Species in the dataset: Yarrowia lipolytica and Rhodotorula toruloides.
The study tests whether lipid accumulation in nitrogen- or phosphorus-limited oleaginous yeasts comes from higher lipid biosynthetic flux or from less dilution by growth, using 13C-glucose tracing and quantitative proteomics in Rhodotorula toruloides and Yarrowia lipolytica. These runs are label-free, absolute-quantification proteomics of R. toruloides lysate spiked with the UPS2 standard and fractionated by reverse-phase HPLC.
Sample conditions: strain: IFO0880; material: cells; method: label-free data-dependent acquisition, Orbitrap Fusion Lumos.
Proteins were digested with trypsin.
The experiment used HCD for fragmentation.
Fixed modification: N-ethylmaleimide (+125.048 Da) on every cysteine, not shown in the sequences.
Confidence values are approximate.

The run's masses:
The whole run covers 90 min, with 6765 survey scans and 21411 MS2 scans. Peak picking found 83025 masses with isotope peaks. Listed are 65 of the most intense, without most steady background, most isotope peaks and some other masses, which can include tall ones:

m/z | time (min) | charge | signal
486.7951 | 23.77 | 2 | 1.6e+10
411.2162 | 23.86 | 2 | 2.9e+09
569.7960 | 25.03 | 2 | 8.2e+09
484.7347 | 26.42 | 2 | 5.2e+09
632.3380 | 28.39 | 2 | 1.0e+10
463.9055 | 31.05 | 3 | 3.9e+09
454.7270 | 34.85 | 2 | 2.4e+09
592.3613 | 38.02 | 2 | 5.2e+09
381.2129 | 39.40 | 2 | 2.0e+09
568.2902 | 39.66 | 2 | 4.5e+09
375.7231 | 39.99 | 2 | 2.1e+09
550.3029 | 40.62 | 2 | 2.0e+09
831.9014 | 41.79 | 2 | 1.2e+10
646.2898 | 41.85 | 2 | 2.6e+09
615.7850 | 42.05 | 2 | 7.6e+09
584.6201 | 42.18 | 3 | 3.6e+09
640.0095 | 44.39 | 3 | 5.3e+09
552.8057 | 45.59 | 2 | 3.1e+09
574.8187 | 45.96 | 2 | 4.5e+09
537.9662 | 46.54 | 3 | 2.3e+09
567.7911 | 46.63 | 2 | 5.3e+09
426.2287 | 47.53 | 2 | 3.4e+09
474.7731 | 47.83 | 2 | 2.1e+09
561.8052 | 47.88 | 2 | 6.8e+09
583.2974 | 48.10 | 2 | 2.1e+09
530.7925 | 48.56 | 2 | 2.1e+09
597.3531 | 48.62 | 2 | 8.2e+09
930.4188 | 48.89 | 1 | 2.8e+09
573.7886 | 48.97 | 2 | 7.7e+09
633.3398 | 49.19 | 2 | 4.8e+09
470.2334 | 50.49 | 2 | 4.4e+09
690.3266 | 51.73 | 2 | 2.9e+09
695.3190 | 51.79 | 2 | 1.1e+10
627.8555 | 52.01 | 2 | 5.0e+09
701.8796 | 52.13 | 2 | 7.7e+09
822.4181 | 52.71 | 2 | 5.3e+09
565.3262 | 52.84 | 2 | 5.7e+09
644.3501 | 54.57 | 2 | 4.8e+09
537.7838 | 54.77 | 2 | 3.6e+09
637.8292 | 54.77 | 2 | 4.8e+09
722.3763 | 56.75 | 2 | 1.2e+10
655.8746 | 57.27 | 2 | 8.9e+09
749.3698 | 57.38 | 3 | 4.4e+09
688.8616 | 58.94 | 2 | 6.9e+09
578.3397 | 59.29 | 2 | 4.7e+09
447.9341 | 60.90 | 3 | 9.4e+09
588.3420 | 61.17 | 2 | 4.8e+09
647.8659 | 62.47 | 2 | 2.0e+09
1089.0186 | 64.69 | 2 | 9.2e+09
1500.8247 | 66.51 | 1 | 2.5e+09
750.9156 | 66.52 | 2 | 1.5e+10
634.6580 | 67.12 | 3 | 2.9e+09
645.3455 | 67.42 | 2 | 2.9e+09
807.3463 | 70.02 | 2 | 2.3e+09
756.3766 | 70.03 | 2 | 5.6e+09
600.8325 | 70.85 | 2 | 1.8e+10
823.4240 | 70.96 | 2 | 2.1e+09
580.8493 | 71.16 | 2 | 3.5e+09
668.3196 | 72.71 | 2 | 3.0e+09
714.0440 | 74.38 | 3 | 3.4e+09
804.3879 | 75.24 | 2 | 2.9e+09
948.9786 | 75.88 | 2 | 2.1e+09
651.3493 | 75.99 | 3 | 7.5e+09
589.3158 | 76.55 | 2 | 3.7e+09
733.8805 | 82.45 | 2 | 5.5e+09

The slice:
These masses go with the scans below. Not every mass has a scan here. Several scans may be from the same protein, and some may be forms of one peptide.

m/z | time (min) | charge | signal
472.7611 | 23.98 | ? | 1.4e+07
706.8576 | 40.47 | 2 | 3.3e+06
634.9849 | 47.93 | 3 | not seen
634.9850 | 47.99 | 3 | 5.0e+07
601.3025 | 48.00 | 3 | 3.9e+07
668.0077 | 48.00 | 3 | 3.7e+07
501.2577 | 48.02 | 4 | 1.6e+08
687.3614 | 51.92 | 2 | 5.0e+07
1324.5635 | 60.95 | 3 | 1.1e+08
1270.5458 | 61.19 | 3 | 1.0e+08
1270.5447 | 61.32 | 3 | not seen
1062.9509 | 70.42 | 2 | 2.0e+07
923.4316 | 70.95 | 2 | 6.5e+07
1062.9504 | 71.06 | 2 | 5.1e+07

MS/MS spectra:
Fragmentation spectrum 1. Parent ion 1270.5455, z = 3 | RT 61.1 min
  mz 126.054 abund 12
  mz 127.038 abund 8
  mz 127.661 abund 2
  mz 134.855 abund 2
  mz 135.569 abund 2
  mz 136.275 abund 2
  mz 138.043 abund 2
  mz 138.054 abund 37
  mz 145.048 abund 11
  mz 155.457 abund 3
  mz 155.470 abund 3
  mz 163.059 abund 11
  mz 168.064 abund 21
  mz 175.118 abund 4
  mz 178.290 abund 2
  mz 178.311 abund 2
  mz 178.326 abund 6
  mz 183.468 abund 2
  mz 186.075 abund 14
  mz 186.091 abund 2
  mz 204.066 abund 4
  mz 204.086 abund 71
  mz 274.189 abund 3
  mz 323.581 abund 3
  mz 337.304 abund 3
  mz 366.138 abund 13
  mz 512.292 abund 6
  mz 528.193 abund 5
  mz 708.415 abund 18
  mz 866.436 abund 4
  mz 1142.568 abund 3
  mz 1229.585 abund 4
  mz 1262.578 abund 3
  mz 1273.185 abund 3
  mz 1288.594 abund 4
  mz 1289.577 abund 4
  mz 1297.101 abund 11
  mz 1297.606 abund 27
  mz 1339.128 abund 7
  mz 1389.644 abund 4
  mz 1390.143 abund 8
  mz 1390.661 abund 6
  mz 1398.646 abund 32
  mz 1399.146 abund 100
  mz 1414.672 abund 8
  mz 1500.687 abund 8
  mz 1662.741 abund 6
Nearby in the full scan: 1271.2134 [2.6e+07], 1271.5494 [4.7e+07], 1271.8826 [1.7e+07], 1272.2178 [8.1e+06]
Annotation: [(1399.15, "Y1++ isotope"), (204.09, "HexNAc"), (138.05, "HexNAc fragment"), (1398.65, "Y1++"), (1297.61, "Y0++ isotope"), (168.06, "HexNAc-2H2O"), (708.42, "y6+"), (186.08, "HexNAc-H2O"), (366.14, "HexHexNAc"), (1297.10, "Y0++"), (1414.67, "y13+"), (512.29, "y4+"), (528.19, "Hex2HexNAc"), (175.12, "y1+"), (1229.59, "y11+"), (1142.57, "y10+"), (274.19, "y2+")]
Sequence: GTAGYGN(HexNAc2Hex5)TSWAIGQSFGDDPVHTVR (90%)

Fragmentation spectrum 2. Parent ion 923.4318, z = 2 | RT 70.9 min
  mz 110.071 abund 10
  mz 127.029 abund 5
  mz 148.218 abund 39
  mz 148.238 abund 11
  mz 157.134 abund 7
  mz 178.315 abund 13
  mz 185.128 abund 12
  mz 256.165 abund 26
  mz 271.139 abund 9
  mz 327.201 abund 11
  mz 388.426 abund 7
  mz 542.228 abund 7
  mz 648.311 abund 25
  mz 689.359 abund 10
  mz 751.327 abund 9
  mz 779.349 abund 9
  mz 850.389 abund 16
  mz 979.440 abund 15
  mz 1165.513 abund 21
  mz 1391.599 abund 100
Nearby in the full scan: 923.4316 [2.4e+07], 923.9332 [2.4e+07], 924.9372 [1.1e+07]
Annotation: [(1391.60, "y11+"), (256.17, "b3+"), (648.31, "y5+"), (1165.51, "y9+"), (850.39, "y7+"), (979.44, "y8+"), (185.13, "b2+"), (327.20, "b4+"), (271.14, "AAQ internal"), (751.33, "y12-H2O++"), (779.35, "y6+"), (157.13, "a2+")]
Sequence: ALAAQPEWEAMPFNDR (99%)

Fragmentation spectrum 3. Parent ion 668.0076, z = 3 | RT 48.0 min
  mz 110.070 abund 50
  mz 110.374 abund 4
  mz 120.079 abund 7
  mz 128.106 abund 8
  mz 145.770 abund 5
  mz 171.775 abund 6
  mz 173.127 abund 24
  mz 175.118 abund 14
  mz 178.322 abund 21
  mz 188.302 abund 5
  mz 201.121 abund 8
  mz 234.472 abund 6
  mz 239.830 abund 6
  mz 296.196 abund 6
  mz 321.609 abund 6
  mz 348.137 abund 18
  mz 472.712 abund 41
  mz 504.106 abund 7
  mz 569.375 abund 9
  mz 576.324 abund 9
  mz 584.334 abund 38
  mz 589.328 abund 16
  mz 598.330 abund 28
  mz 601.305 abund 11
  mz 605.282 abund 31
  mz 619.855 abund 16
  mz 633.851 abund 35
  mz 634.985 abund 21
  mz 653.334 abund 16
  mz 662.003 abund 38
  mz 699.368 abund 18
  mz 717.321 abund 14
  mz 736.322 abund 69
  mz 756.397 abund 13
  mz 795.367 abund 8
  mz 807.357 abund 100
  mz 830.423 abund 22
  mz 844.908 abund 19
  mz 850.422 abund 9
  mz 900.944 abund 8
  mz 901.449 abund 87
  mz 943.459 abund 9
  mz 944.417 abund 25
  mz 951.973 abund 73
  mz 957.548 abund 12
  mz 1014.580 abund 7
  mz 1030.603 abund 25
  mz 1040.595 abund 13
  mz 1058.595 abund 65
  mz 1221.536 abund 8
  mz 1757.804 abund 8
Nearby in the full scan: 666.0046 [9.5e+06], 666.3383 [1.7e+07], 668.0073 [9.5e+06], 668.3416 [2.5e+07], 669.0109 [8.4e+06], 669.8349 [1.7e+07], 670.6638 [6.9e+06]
Annotation: [(807.36, "y7+"), (901.45, "y16++"), (951.97, "y17++"), (736.32, "y6+"), (1058.60, "b10+"), (110.07, "H immonium"), (472.71, "y8++"), (662.00, "p-H2O+++"), (633.85, "b12++"), (605.28, "y5+"), (598.33, "b11++"), (1030.60, "a10+"), (944.42, "y8+"), (173.13, "a2+"), (634.99, "y17+++"), (844.91, "y15++"), (699.37, "b13++"), (589.33, "b11-H2O++"), (175.12, "y1+"), (717.32, "y13++"), (1040.60, "b10-H2O+"), (756.40, "b14++"), (957.55, "b9+"), (601.31, "y16+++"), (943.46, "y17-NH3++"), (850.42, "b16++"), (569.38, "b5+"), (201.12, "b2+"), (795.37, "y14++"), (120.08, "F immonium"), (296.20, "b3-H2O+")]
Sequence: VTLVRPGFSTHAMNMGQR (99%)

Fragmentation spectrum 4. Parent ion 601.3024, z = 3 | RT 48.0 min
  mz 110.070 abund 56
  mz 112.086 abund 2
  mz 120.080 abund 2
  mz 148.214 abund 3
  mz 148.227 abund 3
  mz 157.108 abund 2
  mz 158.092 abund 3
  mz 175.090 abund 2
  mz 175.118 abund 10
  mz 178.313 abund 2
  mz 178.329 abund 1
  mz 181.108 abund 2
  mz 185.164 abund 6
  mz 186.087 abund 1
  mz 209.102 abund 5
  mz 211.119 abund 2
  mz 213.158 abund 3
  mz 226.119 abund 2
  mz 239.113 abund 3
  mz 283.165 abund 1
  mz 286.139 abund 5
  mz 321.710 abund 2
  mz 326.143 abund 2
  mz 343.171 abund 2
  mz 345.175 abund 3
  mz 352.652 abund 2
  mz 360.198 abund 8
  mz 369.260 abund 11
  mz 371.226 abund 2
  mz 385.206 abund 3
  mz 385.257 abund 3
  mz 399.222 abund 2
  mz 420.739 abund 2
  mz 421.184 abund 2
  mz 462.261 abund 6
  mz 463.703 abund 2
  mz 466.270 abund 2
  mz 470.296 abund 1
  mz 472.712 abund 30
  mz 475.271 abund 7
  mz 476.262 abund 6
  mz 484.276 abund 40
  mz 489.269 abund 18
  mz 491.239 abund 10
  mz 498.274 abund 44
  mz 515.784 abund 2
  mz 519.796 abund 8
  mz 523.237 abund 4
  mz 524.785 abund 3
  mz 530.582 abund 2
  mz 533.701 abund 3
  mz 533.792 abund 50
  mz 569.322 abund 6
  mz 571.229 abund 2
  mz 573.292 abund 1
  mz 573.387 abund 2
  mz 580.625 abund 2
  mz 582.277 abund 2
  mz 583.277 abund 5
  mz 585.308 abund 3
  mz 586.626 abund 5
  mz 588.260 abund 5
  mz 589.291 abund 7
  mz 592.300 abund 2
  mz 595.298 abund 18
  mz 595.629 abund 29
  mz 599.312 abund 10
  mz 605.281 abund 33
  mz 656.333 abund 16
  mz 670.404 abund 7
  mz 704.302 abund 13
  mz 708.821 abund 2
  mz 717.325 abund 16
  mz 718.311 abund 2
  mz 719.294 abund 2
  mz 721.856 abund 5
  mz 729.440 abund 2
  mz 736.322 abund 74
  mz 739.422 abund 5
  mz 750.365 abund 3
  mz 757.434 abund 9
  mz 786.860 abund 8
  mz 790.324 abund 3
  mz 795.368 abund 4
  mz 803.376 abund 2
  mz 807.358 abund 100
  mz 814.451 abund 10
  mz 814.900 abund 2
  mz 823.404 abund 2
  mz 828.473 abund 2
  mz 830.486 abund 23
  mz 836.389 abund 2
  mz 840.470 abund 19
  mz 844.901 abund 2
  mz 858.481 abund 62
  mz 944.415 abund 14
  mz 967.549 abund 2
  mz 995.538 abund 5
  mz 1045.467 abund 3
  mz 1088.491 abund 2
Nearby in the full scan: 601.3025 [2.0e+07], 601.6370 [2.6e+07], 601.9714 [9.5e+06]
Compared with scan 3, this peptide measures about 200.12 Da lighter. The two peak together, so the shorter may have broken off the longer in the ion source. Shared peaks include that scan's y5+, y6+, y7+, y8+, y8++, y13++, y14++ and y15++. Shifted by that mass, divided by the ion's charge: that scan's b5+ to 369.26 (b3+ here), b9+ to 757.43 (b7+ here), b10+ to 858.48 (b8+ here), b11++ to 498.27 (b9++ here), b12++ to 533.79 (b10++ here).
Annotation: [(807.36, "y7+"), (736.32, "y6+"), (858.48, "b8+"), (110.07, "H immonium"), (533.79, "b10++"), (498.27, "b9++"), (605.28, "y5+"), (472.71, "y8++"), (595.63, "p-NH3+++"), (830.49, "a8+"), (840.47, "b8-H2O+"), (595.30, "p-H2O+++"), (489.27, "b9-H2O++"), (656.33, "b12++"), (717.33, "y13++"), (944.42, "y8+"), (369.26, "b3+"), (599.31, "b11++"), (175.12, "y1+"), (491.24, "y4+"), (757.43, "b7+"), (360.20, "y3+"), (786.86, "y14-NH3++"), (670.40, "b6+"), (185.16, "a2+"), (995.54, "b9+"), (721.86, "b13++"), (209.10, "HA internal"), (739.42, "b7-H2O+"), (588.26, "y5-NH3+"), (523.24, "y9++"), (795.37, "y14++"), (213.16, "b2+"), (790.32, "y7-NH3+"), (1045.47, "y9+"), (750.37, "b14++"), (524.79, "b10-H2O++"), (158.09, "y1-NH3+"), (239.11, "TH internal"), (719.29, "y6-NH3+"), (120.08, "F immonium"), (181.11, "HA-CO internal"), (343.17, "y3-NH3+"), (326.14, "STH internal"), (967.55, "a9+"), (420.74, "b8-H2O++"), (729.44, "a7+"), (836.39, "y15-NH3++"), (211.12, "TH-CO internal"), (844.90, "y15++"), (112.09, "R-NH3 immonium"), (530.58, "y14+++"), (157.11, "y1-H2O+"), (186.09, "GQ internal")]
Sequence: LVRPGFSTHAMNMGQR (99%)

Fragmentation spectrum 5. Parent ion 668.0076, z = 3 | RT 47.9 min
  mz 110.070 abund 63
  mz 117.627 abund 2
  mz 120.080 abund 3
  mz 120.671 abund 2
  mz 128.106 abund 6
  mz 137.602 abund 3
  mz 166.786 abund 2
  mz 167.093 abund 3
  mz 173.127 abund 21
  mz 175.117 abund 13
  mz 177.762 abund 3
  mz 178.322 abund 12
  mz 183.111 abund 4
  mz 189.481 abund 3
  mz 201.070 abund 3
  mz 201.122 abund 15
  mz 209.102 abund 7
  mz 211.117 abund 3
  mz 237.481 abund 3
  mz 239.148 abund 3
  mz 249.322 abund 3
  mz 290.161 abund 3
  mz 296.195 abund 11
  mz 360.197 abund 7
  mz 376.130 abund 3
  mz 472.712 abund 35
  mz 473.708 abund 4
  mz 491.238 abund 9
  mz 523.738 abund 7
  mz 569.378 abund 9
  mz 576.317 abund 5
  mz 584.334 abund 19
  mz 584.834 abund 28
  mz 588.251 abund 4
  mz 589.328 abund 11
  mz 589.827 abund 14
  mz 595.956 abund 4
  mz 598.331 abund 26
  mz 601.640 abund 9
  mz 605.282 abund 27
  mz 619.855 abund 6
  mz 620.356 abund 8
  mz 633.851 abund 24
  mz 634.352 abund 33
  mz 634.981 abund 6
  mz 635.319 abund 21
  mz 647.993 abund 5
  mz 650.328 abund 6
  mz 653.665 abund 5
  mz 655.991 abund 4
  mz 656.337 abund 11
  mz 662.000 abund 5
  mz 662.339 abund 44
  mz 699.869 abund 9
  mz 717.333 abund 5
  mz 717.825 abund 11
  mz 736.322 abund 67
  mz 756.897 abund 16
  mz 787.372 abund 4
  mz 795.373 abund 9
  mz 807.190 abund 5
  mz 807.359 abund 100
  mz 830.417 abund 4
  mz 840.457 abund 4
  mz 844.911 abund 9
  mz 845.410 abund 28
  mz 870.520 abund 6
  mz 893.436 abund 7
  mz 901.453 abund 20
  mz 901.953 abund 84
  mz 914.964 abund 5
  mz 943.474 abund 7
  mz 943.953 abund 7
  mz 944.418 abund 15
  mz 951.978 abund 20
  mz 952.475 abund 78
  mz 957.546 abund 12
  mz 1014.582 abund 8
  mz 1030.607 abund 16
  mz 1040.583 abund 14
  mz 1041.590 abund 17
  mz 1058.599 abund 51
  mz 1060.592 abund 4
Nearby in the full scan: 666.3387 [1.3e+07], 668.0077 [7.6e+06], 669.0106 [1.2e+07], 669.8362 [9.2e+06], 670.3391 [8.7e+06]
Same precursor as scan 3 and at about the same time. Recurring here: scan 3's y7+, y8+, y8++, y14++, y15++, y16++, y17++ and y17+++.
Annotation: [(807.36, "y7+"), (736.32, "y6+"), (110.07, "H immonium"), (1058.60, "b10+"), (662.34, "p-NH3+++"), (472.71, "y8++"), (634.35, "b12++ isotope"), (605.28, "y5+"), (598.33, "b11++"), (633.85, "b12++"), (173.13, "a2+"), (951.98, "y17++"), (901.45, "y16++"), (1041.59, "b10-H2O+ isotope"), (1030.61, "a10+"), (201.12, "b2+"), (944.42, "y8+"), (1040.58, "b10-H2O+"), (589.83, "b11-H2O++ isotope"), (175.12, "y1+"), (957.55, "b9+"), (589.33, "b11-H2O++"), (296.20, "b3-H2O+"), (491.24, "y4+"), (795.37, "y14++"), (569.38, "b5+"), (844.91, "y15++"), (360.20, "y3+"), (209.10, "HA internal"), (634.98, "y17+++"), (870.52, "b8+"), (662.00, "p-H2O+++"), (183.11, "b2-H2O+"), (588.25, "y5-NH3+"), (120.08, "F immonium")]
Sequence: VTLVRPGFSTHAMNMGQR (99%)

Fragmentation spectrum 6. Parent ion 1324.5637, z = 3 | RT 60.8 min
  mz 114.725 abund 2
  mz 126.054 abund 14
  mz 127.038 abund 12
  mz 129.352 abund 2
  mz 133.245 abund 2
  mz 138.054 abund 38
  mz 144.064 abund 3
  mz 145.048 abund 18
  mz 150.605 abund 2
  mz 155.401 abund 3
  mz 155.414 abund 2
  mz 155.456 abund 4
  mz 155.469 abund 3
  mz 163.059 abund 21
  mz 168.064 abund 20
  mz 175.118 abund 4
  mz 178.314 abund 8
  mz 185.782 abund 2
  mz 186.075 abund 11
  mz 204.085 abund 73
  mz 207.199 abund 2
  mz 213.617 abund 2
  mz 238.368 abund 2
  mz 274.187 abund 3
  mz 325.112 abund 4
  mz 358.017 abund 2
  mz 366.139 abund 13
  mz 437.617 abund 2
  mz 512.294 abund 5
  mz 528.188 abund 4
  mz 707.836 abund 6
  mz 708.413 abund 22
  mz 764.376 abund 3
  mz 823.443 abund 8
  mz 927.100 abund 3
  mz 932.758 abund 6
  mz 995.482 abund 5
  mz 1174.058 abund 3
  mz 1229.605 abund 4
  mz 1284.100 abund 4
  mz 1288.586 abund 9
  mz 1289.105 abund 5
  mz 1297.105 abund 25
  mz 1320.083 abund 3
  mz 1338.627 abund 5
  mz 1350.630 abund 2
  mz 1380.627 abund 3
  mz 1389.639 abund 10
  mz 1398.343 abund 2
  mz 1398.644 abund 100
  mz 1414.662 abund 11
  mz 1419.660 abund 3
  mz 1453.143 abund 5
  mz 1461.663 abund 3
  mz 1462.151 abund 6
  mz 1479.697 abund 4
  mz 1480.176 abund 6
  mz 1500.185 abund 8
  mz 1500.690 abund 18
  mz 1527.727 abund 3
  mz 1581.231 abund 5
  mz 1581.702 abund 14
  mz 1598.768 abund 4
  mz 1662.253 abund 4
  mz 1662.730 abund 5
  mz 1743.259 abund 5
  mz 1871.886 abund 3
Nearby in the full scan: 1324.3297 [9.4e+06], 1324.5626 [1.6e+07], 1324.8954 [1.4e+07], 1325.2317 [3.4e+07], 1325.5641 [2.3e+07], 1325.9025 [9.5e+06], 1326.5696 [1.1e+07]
Annotation: [(1398.64, "Y1++"), (204.09, "HexNAc"), (138.05, "HexNAc fragment"), (1297.11, "Y0++"), (708.41, "y6+"), (168.06, "HexNAc-2H2O"), (1500.69, "Y2++ isotope"), (1581.70, "b16-NH3+"), (366.14, "HexHexNAc"), (186.08, "HexNAc-H2O"), (1414.66, "y13+"), (823.44, "y7+"), (1500.19, "Y2++"), (707.84, "y13++"), (932.76, "Y1+++"), (1743.26, "Y5++"), (512.29, "y4+"), (1581.23, "Y3++"), (995.48, "y9+"), (528.19, "Hex2HexNAc"), (1598.77, "y15+"), (1229.61, "y11+"), (1662.25, "Y4++"), (175.12, "y1+"), (1174.06, "y22-NH3++"), (1527.73, "y14+"), (1871.89, "y17+"), (764.38, "y14++"), (144.06, "HexNAc fragment"), (274.19, "y2+")]
Sequence: GTAGYGN(HexNAc2Hex6)TSWAIGQSFGDDPVHTVR (90%)

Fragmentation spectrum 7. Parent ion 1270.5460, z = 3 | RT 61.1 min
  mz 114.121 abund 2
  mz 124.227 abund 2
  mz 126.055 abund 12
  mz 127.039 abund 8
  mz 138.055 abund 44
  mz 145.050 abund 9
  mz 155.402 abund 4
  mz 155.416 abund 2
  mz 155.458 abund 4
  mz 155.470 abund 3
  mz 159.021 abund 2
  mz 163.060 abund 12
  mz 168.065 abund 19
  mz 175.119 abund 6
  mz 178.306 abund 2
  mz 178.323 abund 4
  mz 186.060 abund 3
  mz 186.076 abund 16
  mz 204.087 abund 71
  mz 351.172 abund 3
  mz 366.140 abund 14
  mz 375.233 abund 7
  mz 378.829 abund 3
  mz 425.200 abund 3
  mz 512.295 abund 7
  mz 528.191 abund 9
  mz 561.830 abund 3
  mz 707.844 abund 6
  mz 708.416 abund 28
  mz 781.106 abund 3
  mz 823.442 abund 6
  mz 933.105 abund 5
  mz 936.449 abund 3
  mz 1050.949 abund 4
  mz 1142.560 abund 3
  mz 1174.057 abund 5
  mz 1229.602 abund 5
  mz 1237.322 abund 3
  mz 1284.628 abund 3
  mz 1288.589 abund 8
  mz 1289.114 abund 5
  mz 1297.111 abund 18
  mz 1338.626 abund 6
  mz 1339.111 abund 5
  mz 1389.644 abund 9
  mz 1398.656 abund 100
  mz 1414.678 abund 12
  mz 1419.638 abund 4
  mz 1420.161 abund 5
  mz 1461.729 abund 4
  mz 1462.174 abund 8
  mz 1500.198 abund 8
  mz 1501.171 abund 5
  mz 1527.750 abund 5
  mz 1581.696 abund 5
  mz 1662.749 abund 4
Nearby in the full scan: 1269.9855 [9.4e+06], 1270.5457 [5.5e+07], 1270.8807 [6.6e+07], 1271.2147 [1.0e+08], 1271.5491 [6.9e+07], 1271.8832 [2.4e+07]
Annotation: [(1398.66, "Y1++"), (204.09, "HexNAc"), (138.06, "HexNAc fragment"), (708.42, "y6+"), (168.07, "HexNAc-2H2O"), (1297.11, "Y0++"), (186.08, "HexNAc-H2O"), (366.14, "HexHexNAc"), (1414.68, "y13+"), (528.19, "Hex2HexNAc"), (1500.20, "Y2++"), (375.23, "y3+"), (512.30, "y4+"), (175.12, "y1+"), (707.84, "y13++"), (823.44, "y7+"), (1581.70, "b16-NH3+"), (1229.60, "y11+"), (1527.75, "y14+"), (1174.06, "y22-NH3++"), (936.45, "y17++"), (1142.56, "y10+")]
Sequence: GTAGYGN(HexNAc2Hex5)TSWAIGQSFGDDPVHTVR (90%)

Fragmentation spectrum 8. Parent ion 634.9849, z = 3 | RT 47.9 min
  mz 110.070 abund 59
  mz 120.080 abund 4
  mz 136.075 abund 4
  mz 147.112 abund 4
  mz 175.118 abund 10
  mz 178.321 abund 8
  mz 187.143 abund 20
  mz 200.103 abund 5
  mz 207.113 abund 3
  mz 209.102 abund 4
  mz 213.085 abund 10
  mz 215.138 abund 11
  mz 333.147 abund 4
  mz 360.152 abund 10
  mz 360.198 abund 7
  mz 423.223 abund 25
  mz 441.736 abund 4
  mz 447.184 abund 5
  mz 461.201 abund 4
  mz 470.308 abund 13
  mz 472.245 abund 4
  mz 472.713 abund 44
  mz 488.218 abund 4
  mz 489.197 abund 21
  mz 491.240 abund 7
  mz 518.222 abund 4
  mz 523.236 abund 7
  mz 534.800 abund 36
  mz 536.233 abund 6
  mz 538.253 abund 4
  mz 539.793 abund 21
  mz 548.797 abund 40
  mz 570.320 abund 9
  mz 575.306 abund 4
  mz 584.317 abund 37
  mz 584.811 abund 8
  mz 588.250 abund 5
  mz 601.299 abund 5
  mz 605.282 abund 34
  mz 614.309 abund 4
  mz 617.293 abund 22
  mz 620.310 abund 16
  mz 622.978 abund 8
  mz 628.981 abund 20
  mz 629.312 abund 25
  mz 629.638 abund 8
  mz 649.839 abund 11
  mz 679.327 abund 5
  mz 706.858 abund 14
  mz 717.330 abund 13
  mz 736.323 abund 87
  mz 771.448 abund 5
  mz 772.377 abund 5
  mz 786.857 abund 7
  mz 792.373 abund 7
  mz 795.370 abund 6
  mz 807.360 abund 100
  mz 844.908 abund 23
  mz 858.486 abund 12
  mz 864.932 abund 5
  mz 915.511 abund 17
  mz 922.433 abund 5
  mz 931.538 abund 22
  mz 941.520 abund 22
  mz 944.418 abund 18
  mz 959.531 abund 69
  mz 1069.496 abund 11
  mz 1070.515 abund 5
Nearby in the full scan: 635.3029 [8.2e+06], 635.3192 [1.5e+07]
Relative to scan 3, the neutral mass is about 99.07 Da lighter. The peaks in common include that scan's y6+, y7+, y8+, y8++, y13++, y14++, y15++ and y16+++. Shifted by that mass, divided by the ion's charge: that scan's b5+ to 470.31 (b4+ here), b9+ to 858.49 (b8+ here), b10+ to 959.53 (b9+ here), b11++ to 548.80 (b10++ here), b12++ to 584.32 (b11++ here).
Annotation: [(807.36, "y7+"), (736.32, "y6+"), (959.53, "b9+"), (110.07, "H immonium"), (472.71, "y8++"), (548.80, "b10++"), (584.32, "b11++"), (605.28, "y5+"), (629.31, "p-NH3+++"), (844.91, "y15++"), (931.54, "a9+"), (941.52, "b9-H2O+"), (539.79, "b10-H2O++"), (628.98, "p-H2O+++"), (187.14, "a2+"), (944.42, "y8+"), (706.86, "b13++"), (470.31, "b4+"), (717.33, "y13++"), (858.49, "b8+"), (215.14, "b2+"), (649.84, "b12++"), (175.12, "y1+"), (360.15, "y6-NH3++"), (491.24, "y4+"), (523.24, "y9++"), (792.37, "b15-NH3++"), (786.86, "y14-NH3++"), (360.20, "y3+"), (795.37, "y14++"), (588.25, "y5-NH3+"), (771.45, "b7+"), (601.30, "y16+++"), (772.38, "b14++"), (120.08, "F immonium"), (209.10, "HA internal"), (575.31, "b11-H2O++")]
Sequence: TLVRPGFSTHAMNMGQR (99%)

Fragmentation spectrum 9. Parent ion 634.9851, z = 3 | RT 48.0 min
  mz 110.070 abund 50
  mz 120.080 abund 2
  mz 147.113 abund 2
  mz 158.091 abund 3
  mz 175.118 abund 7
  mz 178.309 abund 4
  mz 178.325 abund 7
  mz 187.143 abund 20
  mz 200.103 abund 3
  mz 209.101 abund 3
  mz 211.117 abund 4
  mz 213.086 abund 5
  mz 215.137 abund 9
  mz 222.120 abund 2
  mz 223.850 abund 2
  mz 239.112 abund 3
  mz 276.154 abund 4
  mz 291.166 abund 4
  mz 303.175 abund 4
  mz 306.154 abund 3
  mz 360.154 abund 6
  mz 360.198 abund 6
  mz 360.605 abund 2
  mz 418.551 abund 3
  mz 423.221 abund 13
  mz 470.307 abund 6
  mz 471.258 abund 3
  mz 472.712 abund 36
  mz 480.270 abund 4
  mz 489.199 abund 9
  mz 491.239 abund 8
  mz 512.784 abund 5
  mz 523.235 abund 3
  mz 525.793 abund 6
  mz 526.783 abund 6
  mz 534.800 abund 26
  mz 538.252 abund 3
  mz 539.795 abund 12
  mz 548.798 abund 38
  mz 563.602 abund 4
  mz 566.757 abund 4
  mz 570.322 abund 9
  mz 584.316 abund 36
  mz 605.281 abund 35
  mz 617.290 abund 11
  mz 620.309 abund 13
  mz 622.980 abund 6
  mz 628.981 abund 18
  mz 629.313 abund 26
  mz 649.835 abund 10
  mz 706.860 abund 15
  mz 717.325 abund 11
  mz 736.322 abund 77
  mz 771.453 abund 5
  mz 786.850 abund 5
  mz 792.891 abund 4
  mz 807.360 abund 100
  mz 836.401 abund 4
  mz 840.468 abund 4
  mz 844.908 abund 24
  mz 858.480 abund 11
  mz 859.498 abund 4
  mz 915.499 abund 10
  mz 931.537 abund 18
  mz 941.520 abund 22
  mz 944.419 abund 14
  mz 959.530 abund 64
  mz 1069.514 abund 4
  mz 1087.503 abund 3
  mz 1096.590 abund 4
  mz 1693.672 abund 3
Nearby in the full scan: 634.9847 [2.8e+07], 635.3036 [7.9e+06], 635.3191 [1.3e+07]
The same precursor as scan 8 and at about the same time. The peaks in common include that scan's y5+, y6+, y7+, y8+, y8++, y9++, y13++ and y15++.
Annotation: [(807.36, "y7+"), (736.32, "y6+"), (959.53, "b9+"), (110.07, "H immonium"), (548.80, "b10++"), (472.71, "y8++"), (584.32, "b11++"), (605.28, "y5+"), (629.31, "p-NH3+++"), (844.91, "y15++"), (941.52, "b9-H2O+"), (187.14, "a2+"), (931.54, "a9+"), (628.98, "p-H2O+++"), (706.86, "b13++"), (944.42, "y8+"), (539.80, "b10-H2O++"), (717.33, "y13++"), (858.48, "b8+"), (649.84, "b12++"), (215.14, "b2+"), (491.24, "y4+"), (175.12, "y1+"), (360.20, "y3+"), (470.31, "b4+"), (360.15, "y6-NH3++"), (771.45, "b7+"), (840.47, "b8-H2O+"), (303.18, "y2+"), (566.76, "y10++"), (211.12, "TH-CO internal"), (1096.59, "b10+"), (836.40, "y15-NH3++"), (480.27, "b9++"), (471.26, "b9-H2O++"), (239.11, "TH internal"), (158.09, "y1-NH3+"), (523.24, "y9++"), (209.10, "HA internal"), (120.08, "F immonium")]
Sequence: TLVRPGFSTHAMNMGQR (99%)

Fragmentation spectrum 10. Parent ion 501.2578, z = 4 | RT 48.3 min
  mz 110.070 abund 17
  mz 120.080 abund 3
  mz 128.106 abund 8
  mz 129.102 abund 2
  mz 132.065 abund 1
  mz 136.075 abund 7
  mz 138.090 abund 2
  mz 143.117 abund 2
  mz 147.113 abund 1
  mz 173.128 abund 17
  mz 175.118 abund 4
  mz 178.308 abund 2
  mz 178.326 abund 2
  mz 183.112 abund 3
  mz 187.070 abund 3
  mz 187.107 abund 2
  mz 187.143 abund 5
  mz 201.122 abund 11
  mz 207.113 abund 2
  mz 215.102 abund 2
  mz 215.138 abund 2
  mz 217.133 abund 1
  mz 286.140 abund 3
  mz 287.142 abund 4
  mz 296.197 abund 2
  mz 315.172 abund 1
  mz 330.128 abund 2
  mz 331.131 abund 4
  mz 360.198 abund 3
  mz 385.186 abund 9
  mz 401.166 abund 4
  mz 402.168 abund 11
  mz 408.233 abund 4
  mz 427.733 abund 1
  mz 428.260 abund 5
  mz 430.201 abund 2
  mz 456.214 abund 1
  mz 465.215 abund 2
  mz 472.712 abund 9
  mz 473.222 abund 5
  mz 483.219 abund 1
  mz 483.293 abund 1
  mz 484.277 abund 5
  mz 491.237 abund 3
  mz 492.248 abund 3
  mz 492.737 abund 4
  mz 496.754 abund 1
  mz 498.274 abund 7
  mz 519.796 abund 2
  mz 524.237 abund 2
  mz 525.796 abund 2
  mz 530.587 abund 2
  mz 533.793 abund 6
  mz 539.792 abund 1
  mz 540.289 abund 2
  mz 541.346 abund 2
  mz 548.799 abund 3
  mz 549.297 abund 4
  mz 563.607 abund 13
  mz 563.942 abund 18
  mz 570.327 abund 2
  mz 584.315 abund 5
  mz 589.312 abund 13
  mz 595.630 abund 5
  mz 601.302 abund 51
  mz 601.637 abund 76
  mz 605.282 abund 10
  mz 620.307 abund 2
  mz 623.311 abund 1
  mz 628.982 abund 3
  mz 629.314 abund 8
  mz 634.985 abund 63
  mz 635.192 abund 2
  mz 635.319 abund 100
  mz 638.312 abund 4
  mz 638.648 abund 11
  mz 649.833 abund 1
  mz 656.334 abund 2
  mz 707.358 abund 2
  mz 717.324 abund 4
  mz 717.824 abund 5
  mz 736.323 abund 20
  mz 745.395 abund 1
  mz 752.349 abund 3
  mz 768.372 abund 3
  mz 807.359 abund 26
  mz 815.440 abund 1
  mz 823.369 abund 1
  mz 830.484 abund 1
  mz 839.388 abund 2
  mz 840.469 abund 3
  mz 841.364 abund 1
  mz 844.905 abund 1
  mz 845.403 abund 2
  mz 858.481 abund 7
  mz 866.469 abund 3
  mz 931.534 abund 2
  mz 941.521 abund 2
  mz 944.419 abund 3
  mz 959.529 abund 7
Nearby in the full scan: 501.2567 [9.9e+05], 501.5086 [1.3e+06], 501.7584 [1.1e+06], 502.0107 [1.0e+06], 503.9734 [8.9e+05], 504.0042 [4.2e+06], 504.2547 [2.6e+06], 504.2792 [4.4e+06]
Same neutral mass as scan 3, at another charge and at about the same time. Recurring here: scan 3's y6+, y7+, y8+, y8++, y13++, y15++, y16+++ and y17+++.
Annotation: [(635.32, "y17+++ isotope"), (601.64, "y16+++ isotope"), (634.99, "y17+++"), (601.30, "y16+++"), (807.36, "y7+"), (736.32, "y6+"), (563.94, "y15+++ isotope"), (173.13, "a2+"), (110.07, "H immonium"), (563.61, "y15+++"), (201.12, "b2+"), (605.28, "y5+"), (472.71, "y8++"), (717.82, "y13++ isotope"), (717.32, "y13++"), (175.12, "y1+"), (944.42, "y8+"), (360.20, "y3+"), (120.08, "F immonium"), (491.24, "y4+"), (183.11, "b2-H2O+"), (845.40, "y15++ isotope"), (530.59, "y14+++"), (296.20, "b3-H2O+"), (844.91, "y15++"), (496.75, "p-H2O++++")]
Sequence: VTLVRPGFSTHAMNMGQR (99%)

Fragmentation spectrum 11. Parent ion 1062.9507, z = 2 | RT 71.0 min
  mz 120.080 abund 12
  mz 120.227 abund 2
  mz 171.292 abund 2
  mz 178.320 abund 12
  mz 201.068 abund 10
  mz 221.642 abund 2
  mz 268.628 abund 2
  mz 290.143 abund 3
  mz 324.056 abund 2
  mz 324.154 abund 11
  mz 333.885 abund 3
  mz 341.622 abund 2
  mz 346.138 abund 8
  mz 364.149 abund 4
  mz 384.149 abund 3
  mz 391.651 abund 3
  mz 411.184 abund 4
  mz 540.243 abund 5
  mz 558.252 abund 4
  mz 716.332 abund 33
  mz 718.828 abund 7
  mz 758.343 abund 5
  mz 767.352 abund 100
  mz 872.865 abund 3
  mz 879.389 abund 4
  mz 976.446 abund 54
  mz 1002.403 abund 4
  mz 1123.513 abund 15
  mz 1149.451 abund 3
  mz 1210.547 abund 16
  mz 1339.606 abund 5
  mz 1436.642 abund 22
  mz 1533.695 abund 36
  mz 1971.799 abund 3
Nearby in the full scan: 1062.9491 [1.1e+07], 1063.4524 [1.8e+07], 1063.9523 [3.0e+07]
Annotation: [(767.35, "y13++"), (976.45, "y8+"), (1533.70, "y13+"), (716.33, "y6+"), (1436.64, "y12+"), (1210.55, "y10+"), (1123.51, "y9+"), (120.08, "F immonium"), (324.15, "PPE internal"), (346.14, "b3-H2O+"), (718.83, "y12++"), (758.34, "y13-H2O++"), (411.18, "PPES internal"), (558.25, "PPESF internal"), (364.15, "b3+"), (879.39, "y7+"), (872.87, "y14-NH3++"), (1149.45, "b9+"), (290.14, "y2+")]
Sequence: ESFCPPESFPYPSNQRD (99%)

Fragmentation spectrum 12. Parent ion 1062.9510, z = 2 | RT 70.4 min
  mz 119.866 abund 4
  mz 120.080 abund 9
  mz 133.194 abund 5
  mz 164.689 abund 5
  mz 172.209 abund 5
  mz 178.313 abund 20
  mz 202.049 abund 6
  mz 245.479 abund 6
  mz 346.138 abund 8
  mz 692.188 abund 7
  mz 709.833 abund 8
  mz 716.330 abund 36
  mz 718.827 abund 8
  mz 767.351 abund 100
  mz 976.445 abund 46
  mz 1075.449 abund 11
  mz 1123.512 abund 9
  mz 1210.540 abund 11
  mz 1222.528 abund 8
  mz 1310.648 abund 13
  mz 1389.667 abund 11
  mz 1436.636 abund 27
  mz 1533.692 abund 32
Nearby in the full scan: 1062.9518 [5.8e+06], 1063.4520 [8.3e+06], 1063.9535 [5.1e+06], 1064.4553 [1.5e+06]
Same precursor as scan 11. Shared peaks include scan 11's y6+, y8+, y9+, y10+, y12+, y12++, y13+ and y13++.
Annotation: [(767.35, "y13++"), (976.45, "y8+"), (716.33, "y6+"), (1533.69, "y13+"), (1436.64, "y12+"), (1210.54, "y10+"), (1123.51, "y9+"), (120.08, "F immonium"), (718.83, "y12++"), (346.14, "b3-H2O+")]
Sequence: ESFCPPESFPYPSNQRD (90%)

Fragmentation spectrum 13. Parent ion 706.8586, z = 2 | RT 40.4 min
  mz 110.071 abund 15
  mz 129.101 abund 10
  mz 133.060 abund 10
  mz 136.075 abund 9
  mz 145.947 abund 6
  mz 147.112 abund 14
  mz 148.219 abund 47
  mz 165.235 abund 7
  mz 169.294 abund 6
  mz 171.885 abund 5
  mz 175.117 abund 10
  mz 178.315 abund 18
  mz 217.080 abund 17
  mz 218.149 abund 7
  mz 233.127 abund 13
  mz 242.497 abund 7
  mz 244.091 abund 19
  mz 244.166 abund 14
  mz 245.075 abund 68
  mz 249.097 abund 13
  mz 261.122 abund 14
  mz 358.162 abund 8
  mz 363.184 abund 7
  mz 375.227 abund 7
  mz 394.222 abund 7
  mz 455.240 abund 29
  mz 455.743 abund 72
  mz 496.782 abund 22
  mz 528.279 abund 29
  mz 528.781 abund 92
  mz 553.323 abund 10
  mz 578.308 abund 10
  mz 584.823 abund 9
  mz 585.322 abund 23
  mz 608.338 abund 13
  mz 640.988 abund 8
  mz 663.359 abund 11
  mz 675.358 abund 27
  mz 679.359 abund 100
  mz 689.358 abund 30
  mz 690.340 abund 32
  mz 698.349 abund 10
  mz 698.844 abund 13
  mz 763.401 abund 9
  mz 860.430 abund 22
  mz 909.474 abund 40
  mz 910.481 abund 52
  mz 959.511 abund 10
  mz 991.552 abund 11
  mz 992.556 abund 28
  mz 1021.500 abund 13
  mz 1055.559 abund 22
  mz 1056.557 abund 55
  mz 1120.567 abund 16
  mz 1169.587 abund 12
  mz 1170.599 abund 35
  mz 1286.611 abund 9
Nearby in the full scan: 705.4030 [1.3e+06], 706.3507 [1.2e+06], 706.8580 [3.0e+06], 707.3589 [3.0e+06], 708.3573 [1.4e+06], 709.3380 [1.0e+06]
Annotation: no ion series assigned
Sequence: no confident match

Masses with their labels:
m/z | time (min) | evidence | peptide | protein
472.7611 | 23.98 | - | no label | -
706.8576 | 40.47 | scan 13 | no label | -
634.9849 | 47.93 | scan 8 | TLVRPGFSTHAMNMGQR | Copper radical oxidase (A0A0K3CJF1)
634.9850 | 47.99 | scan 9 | TLVRPGFSTHAMNMGQR | Copper radical oxidase (A0A0K3CJF1)
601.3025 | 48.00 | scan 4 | LVRPGFSTHAMNMGQR | Copper radical oxidase (A0A0K3CJF1)
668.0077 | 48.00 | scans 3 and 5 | VTLVRPGFSTHAMNMGQR | Copper radical oxidase (A0A0K3CJF1)
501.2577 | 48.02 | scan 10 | VTLVRPGFSTHAMNMGQR | Copper radical oxidase (A0A0K3CJF1)
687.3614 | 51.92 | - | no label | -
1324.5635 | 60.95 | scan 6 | GTAGYGN(HexNAc2Hex6)TSWAIGQSFGDDPVHTVR | Copper radical oxidase (A0A0K3CJF1)
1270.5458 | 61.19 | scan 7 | GTAGYGN(HexNAc2Hex5)TSWAIGQSFGDDPVHTVR | Copper radical oxidase (A0A0K3CJF1)
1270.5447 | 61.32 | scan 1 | GTAGYGN(HexNAc2Hex5)TSWAIGQSFGDDPVHTVR | Copper radical oxidase (A0A0K3CJF1)
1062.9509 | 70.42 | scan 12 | ESFCPPESFPYPSNQRD | Multifunctional fusion protein (A0A0K3C438)
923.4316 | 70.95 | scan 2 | ALAAQPEWEAMPFNDR | Multifunctional fusion protein (A0A0K3C438)
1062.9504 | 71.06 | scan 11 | ESFCPPESFPYPSNQRD | Multifunctional fusion protein (A0A0K3C438)

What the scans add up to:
- Scans 1, 3, 4, 5, 6, 7, 8, 9 and 10: 4 peptides of Copper radical oxidase (FGENESH: predicted gene_8.361, A0A0K3CJF1). These scans cover residues 358-382 and 495-512 of its 658 residues.
- Scans 2, 11 and 12: 2 peptides of Multifunctional fusion protein (FGENESH: predicted gene_1.180, A0A0K3C438). These scans cover residues 93-108 and 539-555 of its 555 residues.